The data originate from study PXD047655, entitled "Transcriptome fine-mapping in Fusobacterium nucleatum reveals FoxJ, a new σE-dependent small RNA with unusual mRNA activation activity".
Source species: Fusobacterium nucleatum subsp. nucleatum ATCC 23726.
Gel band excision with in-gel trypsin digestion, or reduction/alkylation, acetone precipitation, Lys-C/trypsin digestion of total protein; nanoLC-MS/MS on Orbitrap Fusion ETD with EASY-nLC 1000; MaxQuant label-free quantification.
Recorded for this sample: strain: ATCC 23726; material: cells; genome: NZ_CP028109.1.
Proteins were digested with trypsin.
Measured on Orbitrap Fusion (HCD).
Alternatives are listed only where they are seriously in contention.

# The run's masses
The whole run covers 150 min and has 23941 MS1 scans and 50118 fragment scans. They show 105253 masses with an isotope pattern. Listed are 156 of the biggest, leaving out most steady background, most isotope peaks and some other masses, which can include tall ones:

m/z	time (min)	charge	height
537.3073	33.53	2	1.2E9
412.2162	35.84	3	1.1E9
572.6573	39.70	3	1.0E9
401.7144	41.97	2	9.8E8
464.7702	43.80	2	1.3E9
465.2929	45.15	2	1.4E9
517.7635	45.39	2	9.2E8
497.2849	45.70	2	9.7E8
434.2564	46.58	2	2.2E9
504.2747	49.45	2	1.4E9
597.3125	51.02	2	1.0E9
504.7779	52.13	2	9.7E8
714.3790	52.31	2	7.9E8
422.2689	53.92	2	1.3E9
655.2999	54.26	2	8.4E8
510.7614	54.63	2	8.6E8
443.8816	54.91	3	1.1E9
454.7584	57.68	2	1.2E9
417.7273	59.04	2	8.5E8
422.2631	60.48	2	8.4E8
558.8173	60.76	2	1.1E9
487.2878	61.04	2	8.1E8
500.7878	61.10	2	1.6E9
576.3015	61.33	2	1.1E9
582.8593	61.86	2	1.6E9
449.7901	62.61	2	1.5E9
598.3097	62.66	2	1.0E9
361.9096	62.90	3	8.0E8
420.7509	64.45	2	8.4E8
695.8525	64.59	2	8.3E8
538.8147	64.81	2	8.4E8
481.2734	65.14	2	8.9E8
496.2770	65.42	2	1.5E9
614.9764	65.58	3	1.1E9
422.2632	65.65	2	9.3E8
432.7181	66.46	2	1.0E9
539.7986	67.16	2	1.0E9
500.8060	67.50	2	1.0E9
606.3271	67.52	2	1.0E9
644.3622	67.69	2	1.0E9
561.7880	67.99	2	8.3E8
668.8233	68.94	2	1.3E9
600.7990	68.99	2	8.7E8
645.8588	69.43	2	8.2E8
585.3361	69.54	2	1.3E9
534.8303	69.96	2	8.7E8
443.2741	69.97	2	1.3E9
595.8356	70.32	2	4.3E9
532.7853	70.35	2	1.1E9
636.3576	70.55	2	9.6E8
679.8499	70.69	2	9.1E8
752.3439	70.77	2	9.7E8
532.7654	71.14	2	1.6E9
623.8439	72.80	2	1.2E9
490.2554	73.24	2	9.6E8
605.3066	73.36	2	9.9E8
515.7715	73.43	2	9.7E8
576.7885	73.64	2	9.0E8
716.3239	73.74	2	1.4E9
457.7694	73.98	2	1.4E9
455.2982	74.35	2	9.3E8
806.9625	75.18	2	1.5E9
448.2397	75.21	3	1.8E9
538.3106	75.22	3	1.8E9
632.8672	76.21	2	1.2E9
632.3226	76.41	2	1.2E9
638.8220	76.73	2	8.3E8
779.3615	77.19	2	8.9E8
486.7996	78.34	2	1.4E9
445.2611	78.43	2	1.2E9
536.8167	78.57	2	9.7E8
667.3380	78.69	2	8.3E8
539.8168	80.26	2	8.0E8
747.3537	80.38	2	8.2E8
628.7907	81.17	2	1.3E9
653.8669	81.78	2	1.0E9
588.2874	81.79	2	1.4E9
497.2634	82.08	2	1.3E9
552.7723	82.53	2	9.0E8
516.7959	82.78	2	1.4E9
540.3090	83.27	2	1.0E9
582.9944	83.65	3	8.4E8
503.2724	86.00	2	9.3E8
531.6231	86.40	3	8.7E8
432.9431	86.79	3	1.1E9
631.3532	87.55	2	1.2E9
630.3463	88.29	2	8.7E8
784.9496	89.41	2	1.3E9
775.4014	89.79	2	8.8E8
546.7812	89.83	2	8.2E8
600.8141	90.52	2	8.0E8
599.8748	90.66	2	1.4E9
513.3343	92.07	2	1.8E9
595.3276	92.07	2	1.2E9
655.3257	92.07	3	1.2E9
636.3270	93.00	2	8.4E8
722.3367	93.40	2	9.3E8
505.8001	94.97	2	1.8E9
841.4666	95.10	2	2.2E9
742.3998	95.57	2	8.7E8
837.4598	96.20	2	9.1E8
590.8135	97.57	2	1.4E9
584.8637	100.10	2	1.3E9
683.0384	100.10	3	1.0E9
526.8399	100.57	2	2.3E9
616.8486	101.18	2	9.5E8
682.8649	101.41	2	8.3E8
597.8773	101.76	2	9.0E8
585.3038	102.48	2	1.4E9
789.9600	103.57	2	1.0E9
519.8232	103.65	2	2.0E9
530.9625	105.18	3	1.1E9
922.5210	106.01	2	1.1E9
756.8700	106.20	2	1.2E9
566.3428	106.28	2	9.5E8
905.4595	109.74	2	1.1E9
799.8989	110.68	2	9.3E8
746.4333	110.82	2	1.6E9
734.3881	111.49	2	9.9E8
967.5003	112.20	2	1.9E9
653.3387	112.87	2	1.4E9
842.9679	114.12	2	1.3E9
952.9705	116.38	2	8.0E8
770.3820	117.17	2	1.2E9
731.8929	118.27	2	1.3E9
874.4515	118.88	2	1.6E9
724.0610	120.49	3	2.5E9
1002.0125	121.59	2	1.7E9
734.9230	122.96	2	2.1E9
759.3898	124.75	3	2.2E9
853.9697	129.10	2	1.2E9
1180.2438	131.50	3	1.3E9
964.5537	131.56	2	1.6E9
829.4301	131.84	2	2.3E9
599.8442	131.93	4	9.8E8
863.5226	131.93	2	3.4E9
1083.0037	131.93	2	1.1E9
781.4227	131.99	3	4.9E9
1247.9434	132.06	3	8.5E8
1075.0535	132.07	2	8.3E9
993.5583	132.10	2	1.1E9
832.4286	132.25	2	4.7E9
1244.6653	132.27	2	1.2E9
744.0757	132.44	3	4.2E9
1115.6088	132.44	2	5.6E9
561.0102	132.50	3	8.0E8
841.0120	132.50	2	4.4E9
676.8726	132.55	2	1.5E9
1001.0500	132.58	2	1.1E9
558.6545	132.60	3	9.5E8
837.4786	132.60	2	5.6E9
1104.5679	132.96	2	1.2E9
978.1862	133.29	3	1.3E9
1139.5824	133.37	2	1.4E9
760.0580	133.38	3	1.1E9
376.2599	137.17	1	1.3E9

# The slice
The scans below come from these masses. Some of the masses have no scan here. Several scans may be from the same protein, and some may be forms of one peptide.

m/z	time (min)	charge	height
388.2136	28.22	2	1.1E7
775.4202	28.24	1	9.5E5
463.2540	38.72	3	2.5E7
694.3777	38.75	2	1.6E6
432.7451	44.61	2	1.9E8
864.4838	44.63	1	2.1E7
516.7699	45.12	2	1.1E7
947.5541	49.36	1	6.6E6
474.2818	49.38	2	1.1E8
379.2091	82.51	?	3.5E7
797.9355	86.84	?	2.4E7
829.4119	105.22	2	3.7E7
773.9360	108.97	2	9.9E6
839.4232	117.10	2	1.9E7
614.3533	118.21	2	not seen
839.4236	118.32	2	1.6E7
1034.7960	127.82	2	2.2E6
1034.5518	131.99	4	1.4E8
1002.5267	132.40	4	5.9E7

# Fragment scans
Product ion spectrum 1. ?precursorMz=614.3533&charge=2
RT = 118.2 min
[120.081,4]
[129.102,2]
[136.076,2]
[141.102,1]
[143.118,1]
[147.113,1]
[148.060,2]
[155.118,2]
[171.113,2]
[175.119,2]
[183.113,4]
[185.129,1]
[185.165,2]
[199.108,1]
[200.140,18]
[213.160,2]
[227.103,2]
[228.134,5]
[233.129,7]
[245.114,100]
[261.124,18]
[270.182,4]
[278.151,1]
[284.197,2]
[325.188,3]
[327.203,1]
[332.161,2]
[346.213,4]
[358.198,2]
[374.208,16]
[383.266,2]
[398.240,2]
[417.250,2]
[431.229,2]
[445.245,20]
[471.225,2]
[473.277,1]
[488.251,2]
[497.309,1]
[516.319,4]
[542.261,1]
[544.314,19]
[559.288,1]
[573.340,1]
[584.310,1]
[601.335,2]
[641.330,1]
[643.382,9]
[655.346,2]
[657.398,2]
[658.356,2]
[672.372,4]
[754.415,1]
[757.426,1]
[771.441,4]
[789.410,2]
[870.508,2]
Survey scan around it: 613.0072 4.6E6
Matched peaks: y1 148.06; y2 245.11; y3 358.20; b2 228.13; b3 325.19; b4 488.25; b5 601.34; b6 672.37; b7 771.44; b8 870.51; y2-H2O 227.10; b4-NH3 471.23; b5-NH3 584.31; b6-NH3 655.35; b7-NH3 754.42; a2 200.14; a5 573.34; internal-AV-CO 143.12; internal-AV 171.11; internal-IA 185.13; internal-VI-CO 185.17; internal-VI 213.16; internal-PY-CO 233.13; internal-PY 261.12; internal-AVV 270.18; internal-IAV 284.20; internal-LPY 374.21; internal-IAVV 383.27; internal-PYIA 445.25; internal-PYIAV 544.31; internal-PYIAVV 643.38; immonium Y 136.08
Putative IDs:
1. NLPYIAVVIPE, 99%
Source protein: Hypoxanthine phosphoribosyltransferase (hpt, D5RFY7)

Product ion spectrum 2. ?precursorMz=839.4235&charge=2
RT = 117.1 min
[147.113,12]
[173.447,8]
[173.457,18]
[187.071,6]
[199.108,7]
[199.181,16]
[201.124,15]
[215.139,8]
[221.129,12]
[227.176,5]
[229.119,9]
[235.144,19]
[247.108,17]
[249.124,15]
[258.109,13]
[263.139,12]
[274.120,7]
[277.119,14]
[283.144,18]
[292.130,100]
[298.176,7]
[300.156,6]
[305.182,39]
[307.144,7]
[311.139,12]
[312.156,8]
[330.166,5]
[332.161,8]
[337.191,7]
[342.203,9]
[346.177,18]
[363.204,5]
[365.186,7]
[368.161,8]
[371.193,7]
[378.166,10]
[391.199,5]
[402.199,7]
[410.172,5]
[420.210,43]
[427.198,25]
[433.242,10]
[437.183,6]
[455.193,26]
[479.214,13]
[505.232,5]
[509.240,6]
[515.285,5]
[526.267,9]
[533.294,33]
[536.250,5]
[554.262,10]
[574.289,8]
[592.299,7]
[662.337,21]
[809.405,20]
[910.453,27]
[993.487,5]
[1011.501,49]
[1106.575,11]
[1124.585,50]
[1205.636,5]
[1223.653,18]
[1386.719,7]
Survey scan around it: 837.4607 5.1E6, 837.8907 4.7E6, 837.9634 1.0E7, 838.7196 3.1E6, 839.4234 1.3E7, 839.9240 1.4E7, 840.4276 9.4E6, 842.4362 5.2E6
Matched peaks: y1 147.11; y3 305.18; y4 420.21; y5 533.29; y6 662.34; y7 809.41; y8 910.45; y9 1011.50; y10 1124.59; y11 1223.65; y12 1386.72; b3 292.13; b4 455.19; b5 554.26; y4-H2O 402.20; y5-H2O 515.29; y9-H2O 993.49; y10-H2O 1106.58; y11-H2O 1205.64; b3-H2O 274.12; b4-H2O 437.18; b5-H2O 536.25; a4 427.20; a5 526.27; internal-ID-CO 201.12; internal-LT 215.14; internal-TF-CO 221.13; internal-ID 229.12; internal-YV-CO 235.14; internal-TF 249.12; internal-YV 263.14; internal-FE 277.12; internal-FY-CO 283.14; internal-FY 311.14; internal-GFY 368.16; internal-TFE 378.17; internal-TTFE 479.21; internal-FEID 505.23
Putative IDs:
1. SGFYVLTTFEIDGTK, 99%
Source protein: Small ribosomal subunit protein bS6 (rpsF, Q8RIE3)

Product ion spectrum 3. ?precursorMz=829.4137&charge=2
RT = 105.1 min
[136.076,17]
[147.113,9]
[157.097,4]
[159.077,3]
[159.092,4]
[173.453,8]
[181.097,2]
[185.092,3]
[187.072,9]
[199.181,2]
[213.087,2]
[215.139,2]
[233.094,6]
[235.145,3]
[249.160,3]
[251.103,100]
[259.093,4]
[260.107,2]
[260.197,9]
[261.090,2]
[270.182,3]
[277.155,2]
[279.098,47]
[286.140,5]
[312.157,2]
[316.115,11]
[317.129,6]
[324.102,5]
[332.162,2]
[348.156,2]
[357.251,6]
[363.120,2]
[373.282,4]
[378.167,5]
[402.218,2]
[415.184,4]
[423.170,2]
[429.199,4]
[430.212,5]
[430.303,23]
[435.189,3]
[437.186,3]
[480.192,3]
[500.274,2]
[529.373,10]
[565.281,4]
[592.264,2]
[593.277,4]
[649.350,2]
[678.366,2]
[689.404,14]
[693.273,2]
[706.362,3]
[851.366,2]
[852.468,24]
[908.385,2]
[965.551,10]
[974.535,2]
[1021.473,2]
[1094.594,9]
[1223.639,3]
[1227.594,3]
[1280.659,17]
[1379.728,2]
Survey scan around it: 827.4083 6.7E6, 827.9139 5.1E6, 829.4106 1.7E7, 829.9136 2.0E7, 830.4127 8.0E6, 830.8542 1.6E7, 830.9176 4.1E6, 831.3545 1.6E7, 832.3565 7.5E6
Matched peaks: y1 147.11; y2 260.20; y3 373.28; y4 430.30; y5 529.37; y6 689.40; y7 852.47; y8 965.55; y9 1094.59; y10 1223.64; y11 1280.66; y12 1379.73; b2 279.10; b3 378.17; b4 435.19; b6 693.27; b2-H2O 261.09; a2 251.10; internal-VG 157.10; internal-GE-CO 159.08; internal-GE 187.07; internal-IY-CO 249.16; internal-EE 259.09; internal-C[+57.0215]V 260.11; internal-VGL 270.18; internal-IY 277.16; internal-VGE 286.14; internal-GEE 316.12; internal-C[+57.0215]VG 317.13; internal-YC[+57.0215] 324.10; internal-VGEE 415.18; internal-YC[+57.0215]V 423.17; internal-GEEI 429.20; internal-C[+57.0215]VGL 430.21; internal-IYC[+57.0215] 437.19; internal-YC[+57.0215]VG 480.19; immonium Y 136.08
Putative IDs:
1. DYVGEEIYC[+57.0215]VGLLK, 99%
Source protein: Hypoxanthine phosphoribosyltransferase (hpt, D5RFY7)

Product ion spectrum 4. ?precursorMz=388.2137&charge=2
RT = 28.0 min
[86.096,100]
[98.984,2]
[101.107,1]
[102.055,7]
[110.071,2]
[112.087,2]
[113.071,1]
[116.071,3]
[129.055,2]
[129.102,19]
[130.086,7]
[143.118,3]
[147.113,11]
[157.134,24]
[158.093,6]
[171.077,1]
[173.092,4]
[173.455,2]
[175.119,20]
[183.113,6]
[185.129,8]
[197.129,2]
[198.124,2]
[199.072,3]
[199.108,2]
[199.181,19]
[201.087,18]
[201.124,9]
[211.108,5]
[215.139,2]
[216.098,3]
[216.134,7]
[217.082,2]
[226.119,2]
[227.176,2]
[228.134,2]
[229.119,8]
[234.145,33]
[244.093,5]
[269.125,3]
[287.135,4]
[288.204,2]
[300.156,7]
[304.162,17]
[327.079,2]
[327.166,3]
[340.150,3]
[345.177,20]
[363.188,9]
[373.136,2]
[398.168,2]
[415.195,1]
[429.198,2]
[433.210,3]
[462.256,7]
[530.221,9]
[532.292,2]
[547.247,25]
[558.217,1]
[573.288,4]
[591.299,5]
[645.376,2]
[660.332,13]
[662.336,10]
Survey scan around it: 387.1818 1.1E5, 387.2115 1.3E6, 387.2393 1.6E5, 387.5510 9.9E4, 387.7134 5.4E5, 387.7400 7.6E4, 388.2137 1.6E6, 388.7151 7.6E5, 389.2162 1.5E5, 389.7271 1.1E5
Matched peaks: y1 147.11; y2 234.15; y3 363.19; y4 462.26; y5 591.30; y6 662.34; b2 185.13; y1-H2O 129.10; y1-NH3 130.09; y2-H2O 216.13; y3-H2O 345.18; y5-H2O 573.29; a2 157.13; internal-AE-CO 173.09; internal-ES-H2O 199.07; internal-AE 201.09; internal-EV-CO 201.12; internal-EV-H2O 211.11; internal-ES 217.08; internal-EV 229.12; internal-AEV 300.16; internal-AEVE 429.20; immonium L/I 86.10; immonium K 101.11; immonium E 102.06
Putative IDs:
1. LAEVESK, 99%
Source protein: Small ribosomal subunit protein bS6 (rpsF, Q8RIE3)

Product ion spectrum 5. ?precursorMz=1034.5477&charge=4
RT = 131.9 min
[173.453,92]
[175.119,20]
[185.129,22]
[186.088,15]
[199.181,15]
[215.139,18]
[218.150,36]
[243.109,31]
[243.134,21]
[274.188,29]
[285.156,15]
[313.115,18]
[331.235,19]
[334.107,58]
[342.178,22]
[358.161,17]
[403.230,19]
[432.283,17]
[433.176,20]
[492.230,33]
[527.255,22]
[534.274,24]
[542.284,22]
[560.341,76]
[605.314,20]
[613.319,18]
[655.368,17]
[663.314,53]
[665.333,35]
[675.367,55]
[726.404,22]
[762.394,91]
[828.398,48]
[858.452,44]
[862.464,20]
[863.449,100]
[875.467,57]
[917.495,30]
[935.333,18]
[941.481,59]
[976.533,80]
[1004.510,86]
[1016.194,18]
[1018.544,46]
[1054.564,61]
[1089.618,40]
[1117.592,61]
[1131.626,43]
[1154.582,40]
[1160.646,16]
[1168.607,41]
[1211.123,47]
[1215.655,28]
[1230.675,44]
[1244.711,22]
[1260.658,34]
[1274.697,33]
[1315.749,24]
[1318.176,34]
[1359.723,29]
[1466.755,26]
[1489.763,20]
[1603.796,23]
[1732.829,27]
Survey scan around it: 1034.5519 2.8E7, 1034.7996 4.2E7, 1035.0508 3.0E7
Matched peaks: y2 218.15; y3 331.24; y4 432.28; y6 560.34; y7 675.37; y8 762.39; y9 863.45; y10 976.53; y11 1089.62; y12 1160.65; y13 1274.70; b5 665.33; b6 828.40; b7 941.48; b8 1054.56; b9 1168.61; b19^2 1154.58; b20^2 1211.12; b21^2 1260.66; b26^3 1016.19; internal-AL 185.13; internal-NA 186.09; internal-LT 215.14; internal-NQ 243.11; internal-EI 243.13; internal-VNA 285.16; internal-VNQ 342.18
Putative IDs:
1. KYEIMYIINPTVLEEGREELVNQVNALLTSN[+0.9840]GATIAK, 99%
Source protein: Small ribosomal subunit protein bS6 (rpsF, Q8RIE3)

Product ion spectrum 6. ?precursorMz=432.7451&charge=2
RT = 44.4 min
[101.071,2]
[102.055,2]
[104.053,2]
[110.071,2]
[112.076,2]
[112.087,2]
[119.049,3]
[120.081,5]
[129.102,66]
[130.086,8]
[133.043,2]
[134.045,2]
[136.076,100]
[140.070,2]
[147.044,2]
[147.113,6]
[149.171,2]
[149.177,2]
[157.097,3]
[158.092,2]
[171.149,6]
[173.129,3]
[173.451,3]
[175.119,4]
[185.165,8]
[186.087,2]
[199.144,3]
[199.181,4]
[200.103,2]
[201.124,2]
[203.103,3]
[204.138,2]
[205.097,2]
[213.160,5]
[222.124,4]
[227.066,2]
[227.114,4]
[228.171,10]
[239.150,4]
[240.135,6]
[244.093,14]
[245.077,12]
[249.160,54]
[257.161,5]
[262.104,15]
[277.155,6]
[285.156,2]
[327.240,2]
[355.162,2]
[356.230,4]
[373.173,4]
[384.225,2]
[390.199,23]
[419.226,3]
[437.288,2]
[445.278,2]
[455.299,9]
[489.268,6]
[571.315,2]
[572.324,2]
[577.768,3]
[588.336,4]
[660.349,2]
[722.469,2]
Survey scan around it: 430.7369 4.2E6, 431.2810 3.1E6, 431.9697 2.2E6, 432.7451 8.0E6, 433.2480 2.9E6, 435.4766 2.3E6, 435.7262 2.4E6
Matched peaks: y1 134.05; y2 262.10; y3 390.20; y4 489.27; y5 588.34; b2 277.16; y2-H2O 244.09; y2-NH3 245.08; y3-NH3 373.17; y5-NH3 571.32; a2 249.16; internal-VV-CO 171.15; internal-IV-CO 185.17; internal-VV 199.14; internal-IV 213.16; internal-VK 228.17; internal-KQ 257.16; internal-VVK 327.24; internal-VKQ 356.23; internal-VVKQ 455.30; immonium Q 101.07; immonium Y 136.08
Putative IDs:
1. YIVVKQD, 95%
Source protein: Small ribosomal subunit protein bS6 (rpsF, Q8RIE3)

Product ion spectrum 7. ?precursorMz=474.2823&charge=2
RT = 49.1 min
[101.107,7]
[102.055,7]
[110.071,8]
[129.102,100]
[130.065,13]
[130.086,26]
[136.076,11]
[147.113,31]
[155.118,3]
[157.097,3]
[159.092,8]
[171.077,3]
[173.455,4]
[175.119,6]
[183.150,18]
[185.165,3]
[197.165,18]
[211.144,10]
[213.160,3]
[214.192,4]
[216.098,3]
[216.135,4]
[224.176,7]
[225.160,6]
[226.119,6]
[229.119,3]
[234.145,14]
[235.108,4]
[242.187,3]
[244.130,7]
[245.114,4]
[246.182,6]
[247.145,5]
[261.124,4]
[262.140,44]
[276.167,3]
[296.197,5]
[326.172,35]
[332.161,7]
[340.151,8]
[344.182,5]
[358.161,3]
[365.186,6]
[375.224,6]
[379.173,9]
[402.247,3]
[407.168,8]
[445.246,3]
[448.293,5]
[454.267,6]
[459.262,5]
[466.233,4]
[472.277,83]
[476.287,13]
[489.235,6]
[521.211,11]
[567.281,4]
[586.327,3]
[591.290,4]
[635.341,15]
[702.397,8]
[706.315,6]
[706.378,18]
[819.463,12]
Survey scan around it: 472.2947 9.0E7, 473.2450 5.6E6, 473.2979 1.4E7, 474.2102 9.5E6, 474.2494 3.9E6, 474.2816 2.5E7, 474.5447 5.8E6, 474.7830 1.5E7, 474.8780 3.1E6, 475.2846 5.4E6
Matched peaks: y1 147.11; y2 262.14; y3 375.22; y4 472.28; y5 635.34; y6 706.38; y7 819.46; b2 242.19; b4 476.29; y1-H2O 129.10; y1-NH3 130.09; y2-H2O 244.13; y2-NH3 245.11; y4-H2O 454.27; b2-H2O 224.18; b2-NH3 225.16; b3-NH3 296.20; b4-NH3 459.26; a1 101.11; a2 214.19; a4 448.29; internal-PI-CO 183.15; internal-PI 211.14; internal-ID 229.12; internal-AY 235.11; internal-YP 261.12; internal-PID 326.17; internal-AYP 332.16; internal-LAYP 445.25; internal-YPID 489.24; immonium Y 136.08
Putative IDs:
1. KLAYPIDK, 99%
Source protein: Small ribosomal subunit protein bS6 (rpsF, Q8RIE3)

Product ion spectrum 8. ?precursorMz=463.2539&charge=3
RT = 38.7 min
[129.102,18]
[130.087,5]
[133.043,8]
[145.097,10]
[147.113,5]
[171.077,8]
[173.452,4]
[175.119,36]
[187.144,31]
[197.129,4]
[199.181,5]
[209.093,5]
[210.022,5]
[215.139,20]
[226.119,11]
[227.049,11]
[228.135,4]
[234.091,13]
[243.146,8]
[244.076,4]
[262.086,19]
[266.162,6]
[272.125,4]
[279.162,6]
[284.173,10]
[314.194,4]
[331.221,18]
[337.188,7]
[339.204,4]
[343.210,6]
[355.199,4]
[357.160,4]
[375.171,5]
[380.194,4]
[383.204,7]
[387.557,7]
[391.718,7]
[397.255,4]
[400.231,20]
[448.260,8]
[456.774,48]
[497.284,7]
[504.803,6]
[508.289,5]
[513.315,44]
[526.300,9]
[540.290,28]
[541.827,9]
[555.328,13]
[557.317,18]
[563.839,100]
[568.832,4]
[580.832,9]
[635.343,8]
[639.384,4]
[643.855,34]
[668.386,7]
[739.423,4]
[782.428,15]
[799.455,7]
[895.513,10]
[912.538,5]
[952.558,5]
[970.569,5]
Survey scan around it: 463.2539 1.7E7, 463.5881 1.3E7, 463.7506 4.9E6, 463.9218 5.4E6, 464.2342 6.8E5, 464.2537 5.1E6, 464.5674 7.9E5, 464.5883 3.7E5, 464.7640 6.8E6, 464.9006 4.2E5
Matched peaks: y1 175.12; y2 331.22; y4 557.32; y4^2 279.16; y5^2 343.21; y6 799.46; y6^2 400.23; y7 912.54; y7^2 456.77; y8^2 513.32; y9^2 563.84; y10^2 643.86; b2 262.09; y2-NH3 314.19; y4-NH3 540.29; y5-NH3 668.39; y6-NH3 782.43; y6-NH3^2 391.72; y7-NH3 895.51; y7-NH3^2 448.26; y8-NH3^2 504.80; y9-NH3^2 555.33; y10-NH3^2 635.34; b2-H2O 244.08; a2 234.09; internal-TL-CO 187.14; internal-TL-H2O 197.13; internal-TL 215.14; internal-LN 228.14; internal-NK 243.15; internal-KPE-H2O 337.19; internal-KPE 355.20; internal-C[+57.0215]TL-H2O 357.16; internal-C[+57.0215]TL 375.17; internal-PER 383.20; immonium C(cam) 133.04
Putative IDs:
1. TC[+57.0215]TLLNKPERR, 99%
Source protein: Hypoxanthine phosphoribosyltransferase (hpt, D5RFY7)

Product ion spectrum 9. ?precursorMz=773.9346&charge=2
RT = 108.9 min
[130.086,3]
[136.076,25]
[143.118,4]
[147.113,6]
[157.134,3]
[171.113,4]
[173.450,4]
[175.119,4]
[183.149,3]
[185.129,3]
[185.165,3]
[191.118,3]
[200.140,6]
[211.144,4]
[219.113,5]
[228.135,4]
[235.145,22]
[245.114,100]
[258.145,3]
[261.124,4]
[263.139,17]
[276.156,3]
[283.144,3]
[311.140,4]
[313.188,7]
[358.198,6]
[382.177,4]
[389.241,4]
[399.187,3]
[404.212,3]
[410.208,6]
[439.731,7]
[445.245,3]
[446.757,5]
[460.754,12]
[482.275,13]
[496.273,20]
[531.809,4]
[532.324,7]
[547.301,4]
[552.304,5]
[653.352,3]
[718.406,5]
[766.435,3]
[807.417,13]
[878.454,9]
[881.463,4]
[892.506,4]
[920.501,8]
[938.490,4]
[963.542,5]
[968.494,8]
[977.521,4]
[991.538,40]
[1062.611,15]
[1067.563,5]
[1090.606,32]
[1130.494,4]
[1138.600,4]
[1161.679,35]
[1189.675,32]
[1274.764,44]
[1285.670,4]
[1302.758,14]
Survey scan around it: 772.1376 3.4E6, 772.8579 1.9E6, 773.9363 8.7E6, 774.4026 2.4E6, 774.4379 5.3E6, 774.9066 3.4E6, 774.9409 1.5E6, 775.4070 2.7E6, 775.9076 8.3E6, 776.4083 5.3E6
Relative to scan 1, this peptide measures about 319.16 Da heavier. Recurring here: scan 1's y2 and y3. Moved by the same mass: scan 1's b2 to 547.30 (b4 here), b4 to 807.42 (b6 here), b5 to 920.50 (b7 here), b6 to 991.54 (b8 here), b7 to 1090.61 (b9 here).
Matched peaks: y2 245.11; y3 358.20; b4 547.30; b6 807.42; b6^2 404.21; b7 920.50; b7^2 460.75; b8 991.54; b8^2 496.27; b9 1090.61; b10 1189.68; b11 1302.76; a7 892.51; a8 963.54; a9 1062.61; a10 1161.68; a11 1274.76; internal-AV-CO 143.12; internal-IA-CO 157.13; internal-AV 171.11; internal-LP-CO 183.15; internal-IA 185.13; internal-NL-CO 200.14; internal-LP 211.14; internal-NL 228.14; internal-PY 261.12; internal-PYIA 445.25; immonium Y 136.08
Putative IDs:
1. YRNLPYIAVVIPE, 99%
Source protein: Hypoxanthine phosphoribosyltransferase (hpt, D5RFY7)
Likely also present: VYFAVSDLTYLEK/2 at m/z 774.40, with y1 147.11; b2 263.14; y2 276.16; y3 389.24; b3 410.21; y4 552.30; y5 653.35; y6 766.44; y7 881.46; y8 968.49; y9 1067.56; y10 1138.60; y11 1285.67

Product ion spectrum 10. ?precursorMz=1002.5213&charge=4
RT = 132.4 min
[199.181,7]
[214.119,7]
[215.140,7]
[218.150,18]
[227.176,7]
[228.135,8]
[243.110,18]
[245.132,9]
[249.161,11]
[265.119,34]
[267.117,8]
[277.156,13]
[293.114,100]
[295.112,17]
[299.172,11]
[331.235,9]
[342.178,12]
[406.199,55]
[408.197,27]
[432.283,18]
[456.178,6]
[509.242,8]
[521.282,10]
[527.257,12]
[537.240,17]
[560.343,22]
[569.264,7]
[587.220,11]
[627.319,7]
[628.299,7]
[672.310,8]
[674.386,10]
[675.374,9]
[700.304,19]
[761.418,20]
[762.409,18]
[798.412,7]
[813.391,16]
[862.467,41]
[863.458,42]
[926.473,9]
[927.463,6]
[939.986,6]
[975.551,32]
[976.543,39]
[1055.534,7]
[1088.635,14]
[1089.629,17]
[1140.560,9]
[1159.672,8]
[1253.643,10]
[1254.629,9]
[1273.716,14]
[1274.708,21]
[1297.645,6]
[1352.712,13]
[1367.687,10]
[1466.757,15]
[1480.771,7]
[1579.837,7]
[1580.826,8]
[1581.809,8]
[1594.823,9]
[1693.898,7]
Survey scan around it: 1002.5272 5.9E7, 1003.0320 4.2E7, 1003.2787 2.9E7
Matched peaks: y2 218.15; y3 331.24; y4 432.28; y6 560.34; y7 674.39; y8 761.42; y9 862.47; y10 975.55; y11 1088.64; y12 1159.67; y13 1273.72; b2 293.11; b3 406.20; b4 537.24; b5 700.30; b6 813.39; b7 926.47; b23^2 1367.69; a2 265.12; a4 509.24; a5 672.31; internal-II-CO 199.18; internal-VN 214.12; internal-LT 215.14; internal-II 227.18; internal-IN 228.14; internal-NGA 243.11; internal-IM 245.13; internal-YI-CO 249.16; internal-MY-CO 267.12; internal-YI 277.16; internal-MY 295.11; internal-NAL 299.17; internal-QVN 342.18; internal-IMY 408.20; internal-IMYI 521.28
Putative IDs:
1. YEIMYIINPTVLEEGREELVN[+0.9840]QVNALLTSNGATIAK, 35%
2. YEIMYIIN[+0.9840]PTVLEEGREELVNQVNALLTSNGATIAK, 25%
3. YEIMYIINPTVLEEGREELVNQ[+0.9840]VNALLTSNGATIAK, 15%
4. YEIMYIINPTVLEEGREELVNQVN[+0.9840]ALLTSNGATIAK, 10%
Source protein: Small ribosomal subunit protein bS6 (rpsF, Q8RIE3)

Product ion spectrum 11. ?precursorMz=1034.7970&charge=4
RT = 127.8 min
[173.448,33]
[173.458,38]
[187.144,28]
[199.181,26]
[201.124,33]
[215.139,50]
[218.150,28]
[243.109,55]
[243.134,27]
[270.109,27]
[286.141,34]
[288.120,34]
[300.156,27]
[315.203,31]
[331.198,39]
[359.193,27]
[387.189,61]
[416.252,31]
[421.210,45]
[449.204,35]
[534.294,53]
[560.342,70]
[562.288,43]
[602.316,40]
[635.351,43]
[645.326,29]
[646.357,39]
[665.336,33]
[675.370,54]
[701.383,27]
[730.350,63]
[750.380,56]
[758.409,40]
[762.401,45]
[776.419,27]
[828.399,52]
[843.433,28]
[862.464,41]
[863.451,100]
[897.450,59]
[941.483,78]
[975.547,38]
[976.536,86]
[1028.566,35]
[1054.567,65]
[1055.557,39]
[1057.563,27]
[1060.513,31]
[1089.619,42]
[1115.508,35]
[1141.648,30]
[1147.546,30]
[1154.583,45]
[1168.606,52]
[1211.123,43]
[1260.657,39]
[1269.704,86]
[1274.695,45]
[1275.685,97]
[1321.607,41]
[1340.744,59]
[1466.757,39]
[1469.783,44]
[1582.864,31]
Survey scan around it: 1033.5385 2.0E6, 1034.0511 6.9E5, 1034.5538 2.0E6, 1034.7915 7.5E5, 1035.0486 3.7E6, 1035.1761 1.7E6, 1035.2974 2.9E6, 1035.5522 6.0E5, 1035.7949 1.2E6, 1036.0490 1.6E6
Matched peaks: y2 218.15; y6 560.34; y7 675.37; y8 762.40; y9 863.45; y10 976.54; y11 1089.62; y13 1274.70; b3 421.21; b4 534.29; b5 665.34; b6 828.40; b7 941.48; b8 1054.57; b9 1168.61; b19^2 1154.58; b20^2 1211.12; b21^2 1260.66; y2-NH3 201.12
Putative IDs:
1. KYEIMYIINPTVLEEGREELVNQVNALLTSN[+0.9840]GATIAK at M+1, 90%
Source protein: Small ribosomal subunit protein bS6 (rpsF, Q8RIE3)

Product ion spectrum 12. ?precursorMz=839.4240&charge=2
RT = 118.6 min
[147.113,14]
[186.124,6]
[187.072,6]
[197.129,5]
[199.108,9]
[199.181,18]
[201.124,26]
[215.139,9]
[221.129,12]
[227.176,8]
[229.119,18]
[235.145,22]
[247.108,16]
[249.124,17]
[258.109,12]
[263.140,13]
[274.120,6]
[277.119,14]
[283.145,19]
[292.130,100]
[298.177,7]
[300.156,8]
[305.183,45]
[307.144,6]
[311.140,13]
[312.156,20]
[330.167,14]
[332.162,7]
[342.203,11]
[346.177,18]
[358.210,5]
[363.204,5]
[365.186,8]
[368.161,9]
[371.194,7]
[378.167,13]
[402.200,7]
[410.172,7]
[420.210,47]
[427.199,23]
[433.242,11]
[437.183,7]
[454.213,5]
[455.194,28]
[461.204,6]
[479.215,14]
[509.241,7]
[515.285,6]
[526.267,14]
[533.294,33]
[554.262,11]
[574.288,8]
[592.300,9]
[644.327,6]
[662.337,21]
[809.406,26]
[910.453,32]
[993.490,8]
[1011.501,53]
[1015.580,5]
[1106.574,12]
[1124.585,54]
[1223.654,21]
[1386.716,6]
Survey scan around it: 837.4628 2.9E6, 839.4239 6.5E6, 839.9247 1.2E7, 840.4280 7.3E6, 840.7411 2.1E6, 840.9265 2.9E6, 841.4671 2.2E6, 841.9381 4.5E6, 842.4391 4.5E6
The same precursor as scan 2, but 2 min later. The peaks in common include scan 2's y5, y6, y7, y8, y9, y10, y11 and y12.
Matched peaks: y1 147.11; y3 305.18; y4 420.21; y5 533.29; y6 662.34; y7 809.41; y8 910.45; y9 1011.50; y10 1124.59; y11 1223.65; y12 1386.72; b3 292.13; b4 455.19; b5 554.26; y4-H2O 402.20; y5-H2O 515.29; y6-H2O 644.33; y9-H2O 993.49; y10-H2O 1106.57; b3-H2O 274.12; b4-H2O 437.18; a4 427.20; a5 526.27; internal-LT-H2O 197.13; internal-ID-CO 201.12; internal-LT 215.14; internal-TF-CO 221.13; internal-ID 229.12; internal-YV-CO 235.15; internal-TF 249.12; internal-YV 263.14; internal-FE 277.12; internal-FY-CO 283.15; internal-FY 311.14; internal-GFY 368.16; internal-TFE 378.17; internal-TTFE 479.22
Putative IDs:
1. SGFYVLTTFEIDGTK, 99%
Source protein: Small ribosomal subunit protein bS6 (rpsF, Q8RIE3)

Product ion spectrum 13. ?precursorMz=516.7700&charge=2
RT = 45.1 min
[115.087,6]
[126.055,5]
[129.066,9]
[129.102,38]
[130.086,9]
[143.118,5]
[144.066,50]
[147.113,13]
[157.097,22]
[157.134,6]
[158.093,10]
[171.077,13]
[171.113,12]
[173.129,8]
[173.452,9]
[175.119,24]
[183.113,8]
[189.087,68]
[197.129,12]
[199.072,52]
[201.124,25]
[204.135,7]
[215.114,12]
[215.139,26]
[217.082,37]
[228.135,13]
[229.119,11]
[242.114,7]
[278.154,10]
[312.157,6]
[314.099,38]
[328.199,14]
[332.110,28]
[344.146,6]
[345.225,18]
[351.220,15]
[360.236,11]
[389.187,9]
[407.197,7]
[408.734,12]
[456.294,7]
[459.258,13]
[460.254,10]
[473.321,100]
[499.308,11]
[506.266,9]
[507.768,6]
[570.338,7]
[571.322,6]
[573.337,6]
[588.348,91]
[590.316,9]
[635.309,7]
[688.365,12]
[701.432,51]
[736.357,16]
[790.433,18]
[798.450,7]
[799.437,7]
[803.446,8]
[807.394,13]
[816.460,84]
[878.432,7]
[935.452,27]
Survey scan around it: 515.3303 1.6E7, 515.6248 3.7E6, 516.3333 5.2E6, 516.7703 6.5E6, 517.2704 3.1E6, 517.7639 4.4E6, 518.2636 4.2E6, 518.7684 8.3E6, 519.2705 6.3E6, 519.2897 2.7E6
Matched peaks: y1 147.11; y2 204.14; y3 360.24; y4 473.32; y5 588.35; y6 701.43; y6^2 351.22; y7 816.46; y7^2 408.73; y8^2 459.26; b2 217.08; b3 332.11; y1-H2O 129.10; y1-NH3 130.09; y4-NH3 456.29; y5-H2O 570.34; y5-NH3 571.32; y7-H2O 798.45; y7-NH3 799.44; b2-H2O 199.07; b3-H2O 314.10; a2 189.09; prec-H2O^2 507.77; internal-DL-CO 201.12; internal-DL 229.12; internal-DLD 344.15
Putative IDs:
1. DTDLDLRGK, 99%
Source protein: Hypoxanthine phosphoribosyltransferase (hpt, D5RFY7)
Likely also present: VGAATEVEMK/2 at m/z 517.76, with b2 157.10; b3 228.14; y2 278.15; y3 407.20; y4 506.27; y5 635.31; y6 736.36; y7 807.39; y8 878.43; y9 935.45

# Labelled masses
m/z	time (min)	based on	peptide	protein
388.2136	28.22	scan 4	LAEVESK	rpsF
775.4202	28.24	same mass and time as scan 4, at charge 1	LAEVESK	rpsF
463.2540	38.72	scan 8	TC[+57.0215]TLLNKPERR	hpt
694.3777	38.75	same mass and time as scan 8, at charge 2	TC[+57.0215]TLLNKPERR	hpt
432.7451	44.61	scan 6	YIVVKQD	rpsF
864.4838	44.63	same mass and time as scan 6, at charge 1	YIVVKQD	rpsF
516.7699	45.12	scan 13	DTDLDLRGK	hpt
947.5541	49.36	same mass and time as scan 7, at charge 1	KLAYPIDK	rpsF
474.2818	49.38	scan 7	KLAYPIDK	rpsF
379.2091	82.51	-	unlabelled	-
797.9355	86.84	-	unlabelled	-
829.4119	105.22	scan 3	DYVGEEIYC[+57.0215]VGLLK	hpt
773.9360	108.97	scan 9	YRNLPYIAVVIPE	hpt
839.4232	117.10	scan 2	SGFYVLTTFEIDGTK	rpsF
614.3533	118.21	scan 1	NLPYIAVVIPE	hpt
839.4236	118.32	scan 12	SGFYVLTTFEIDGTK	rpsF
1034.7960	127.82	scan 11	KYEIMYIINPTVLEEGREELVNQVNALLTSN[+0.9840]GATIAK at M+1	rpsF
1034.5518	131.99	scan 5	KYEIMYIINPTVLEEGREELVNQVNALLTSN[+0.9840]GATIAK	rpsF
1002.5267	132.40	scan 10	YEIMYIINPTVLEEGREELVN[+0.9840]QVNALLTSNGATIAK (uncertain)	rpsF

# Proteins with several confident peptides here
- Scans 1, 3, 8, 9 and 13: 5 peptides of Hypoxanthine phosphoribosyltransferase (hpt, D5RFY7). These scans cover residues 28-41, 83-91, 124-134 and 163-175 of its 175 residues.
- Scans 2, 4, 5, 6, 7, 10, 11 and 12: 6 peptides of Small ribosomal subunit protein bS6 (rpsF, Q8RIE3). These scans cover residues 3-39, 47-54, 57-78 and 88-94 of its 94 residues.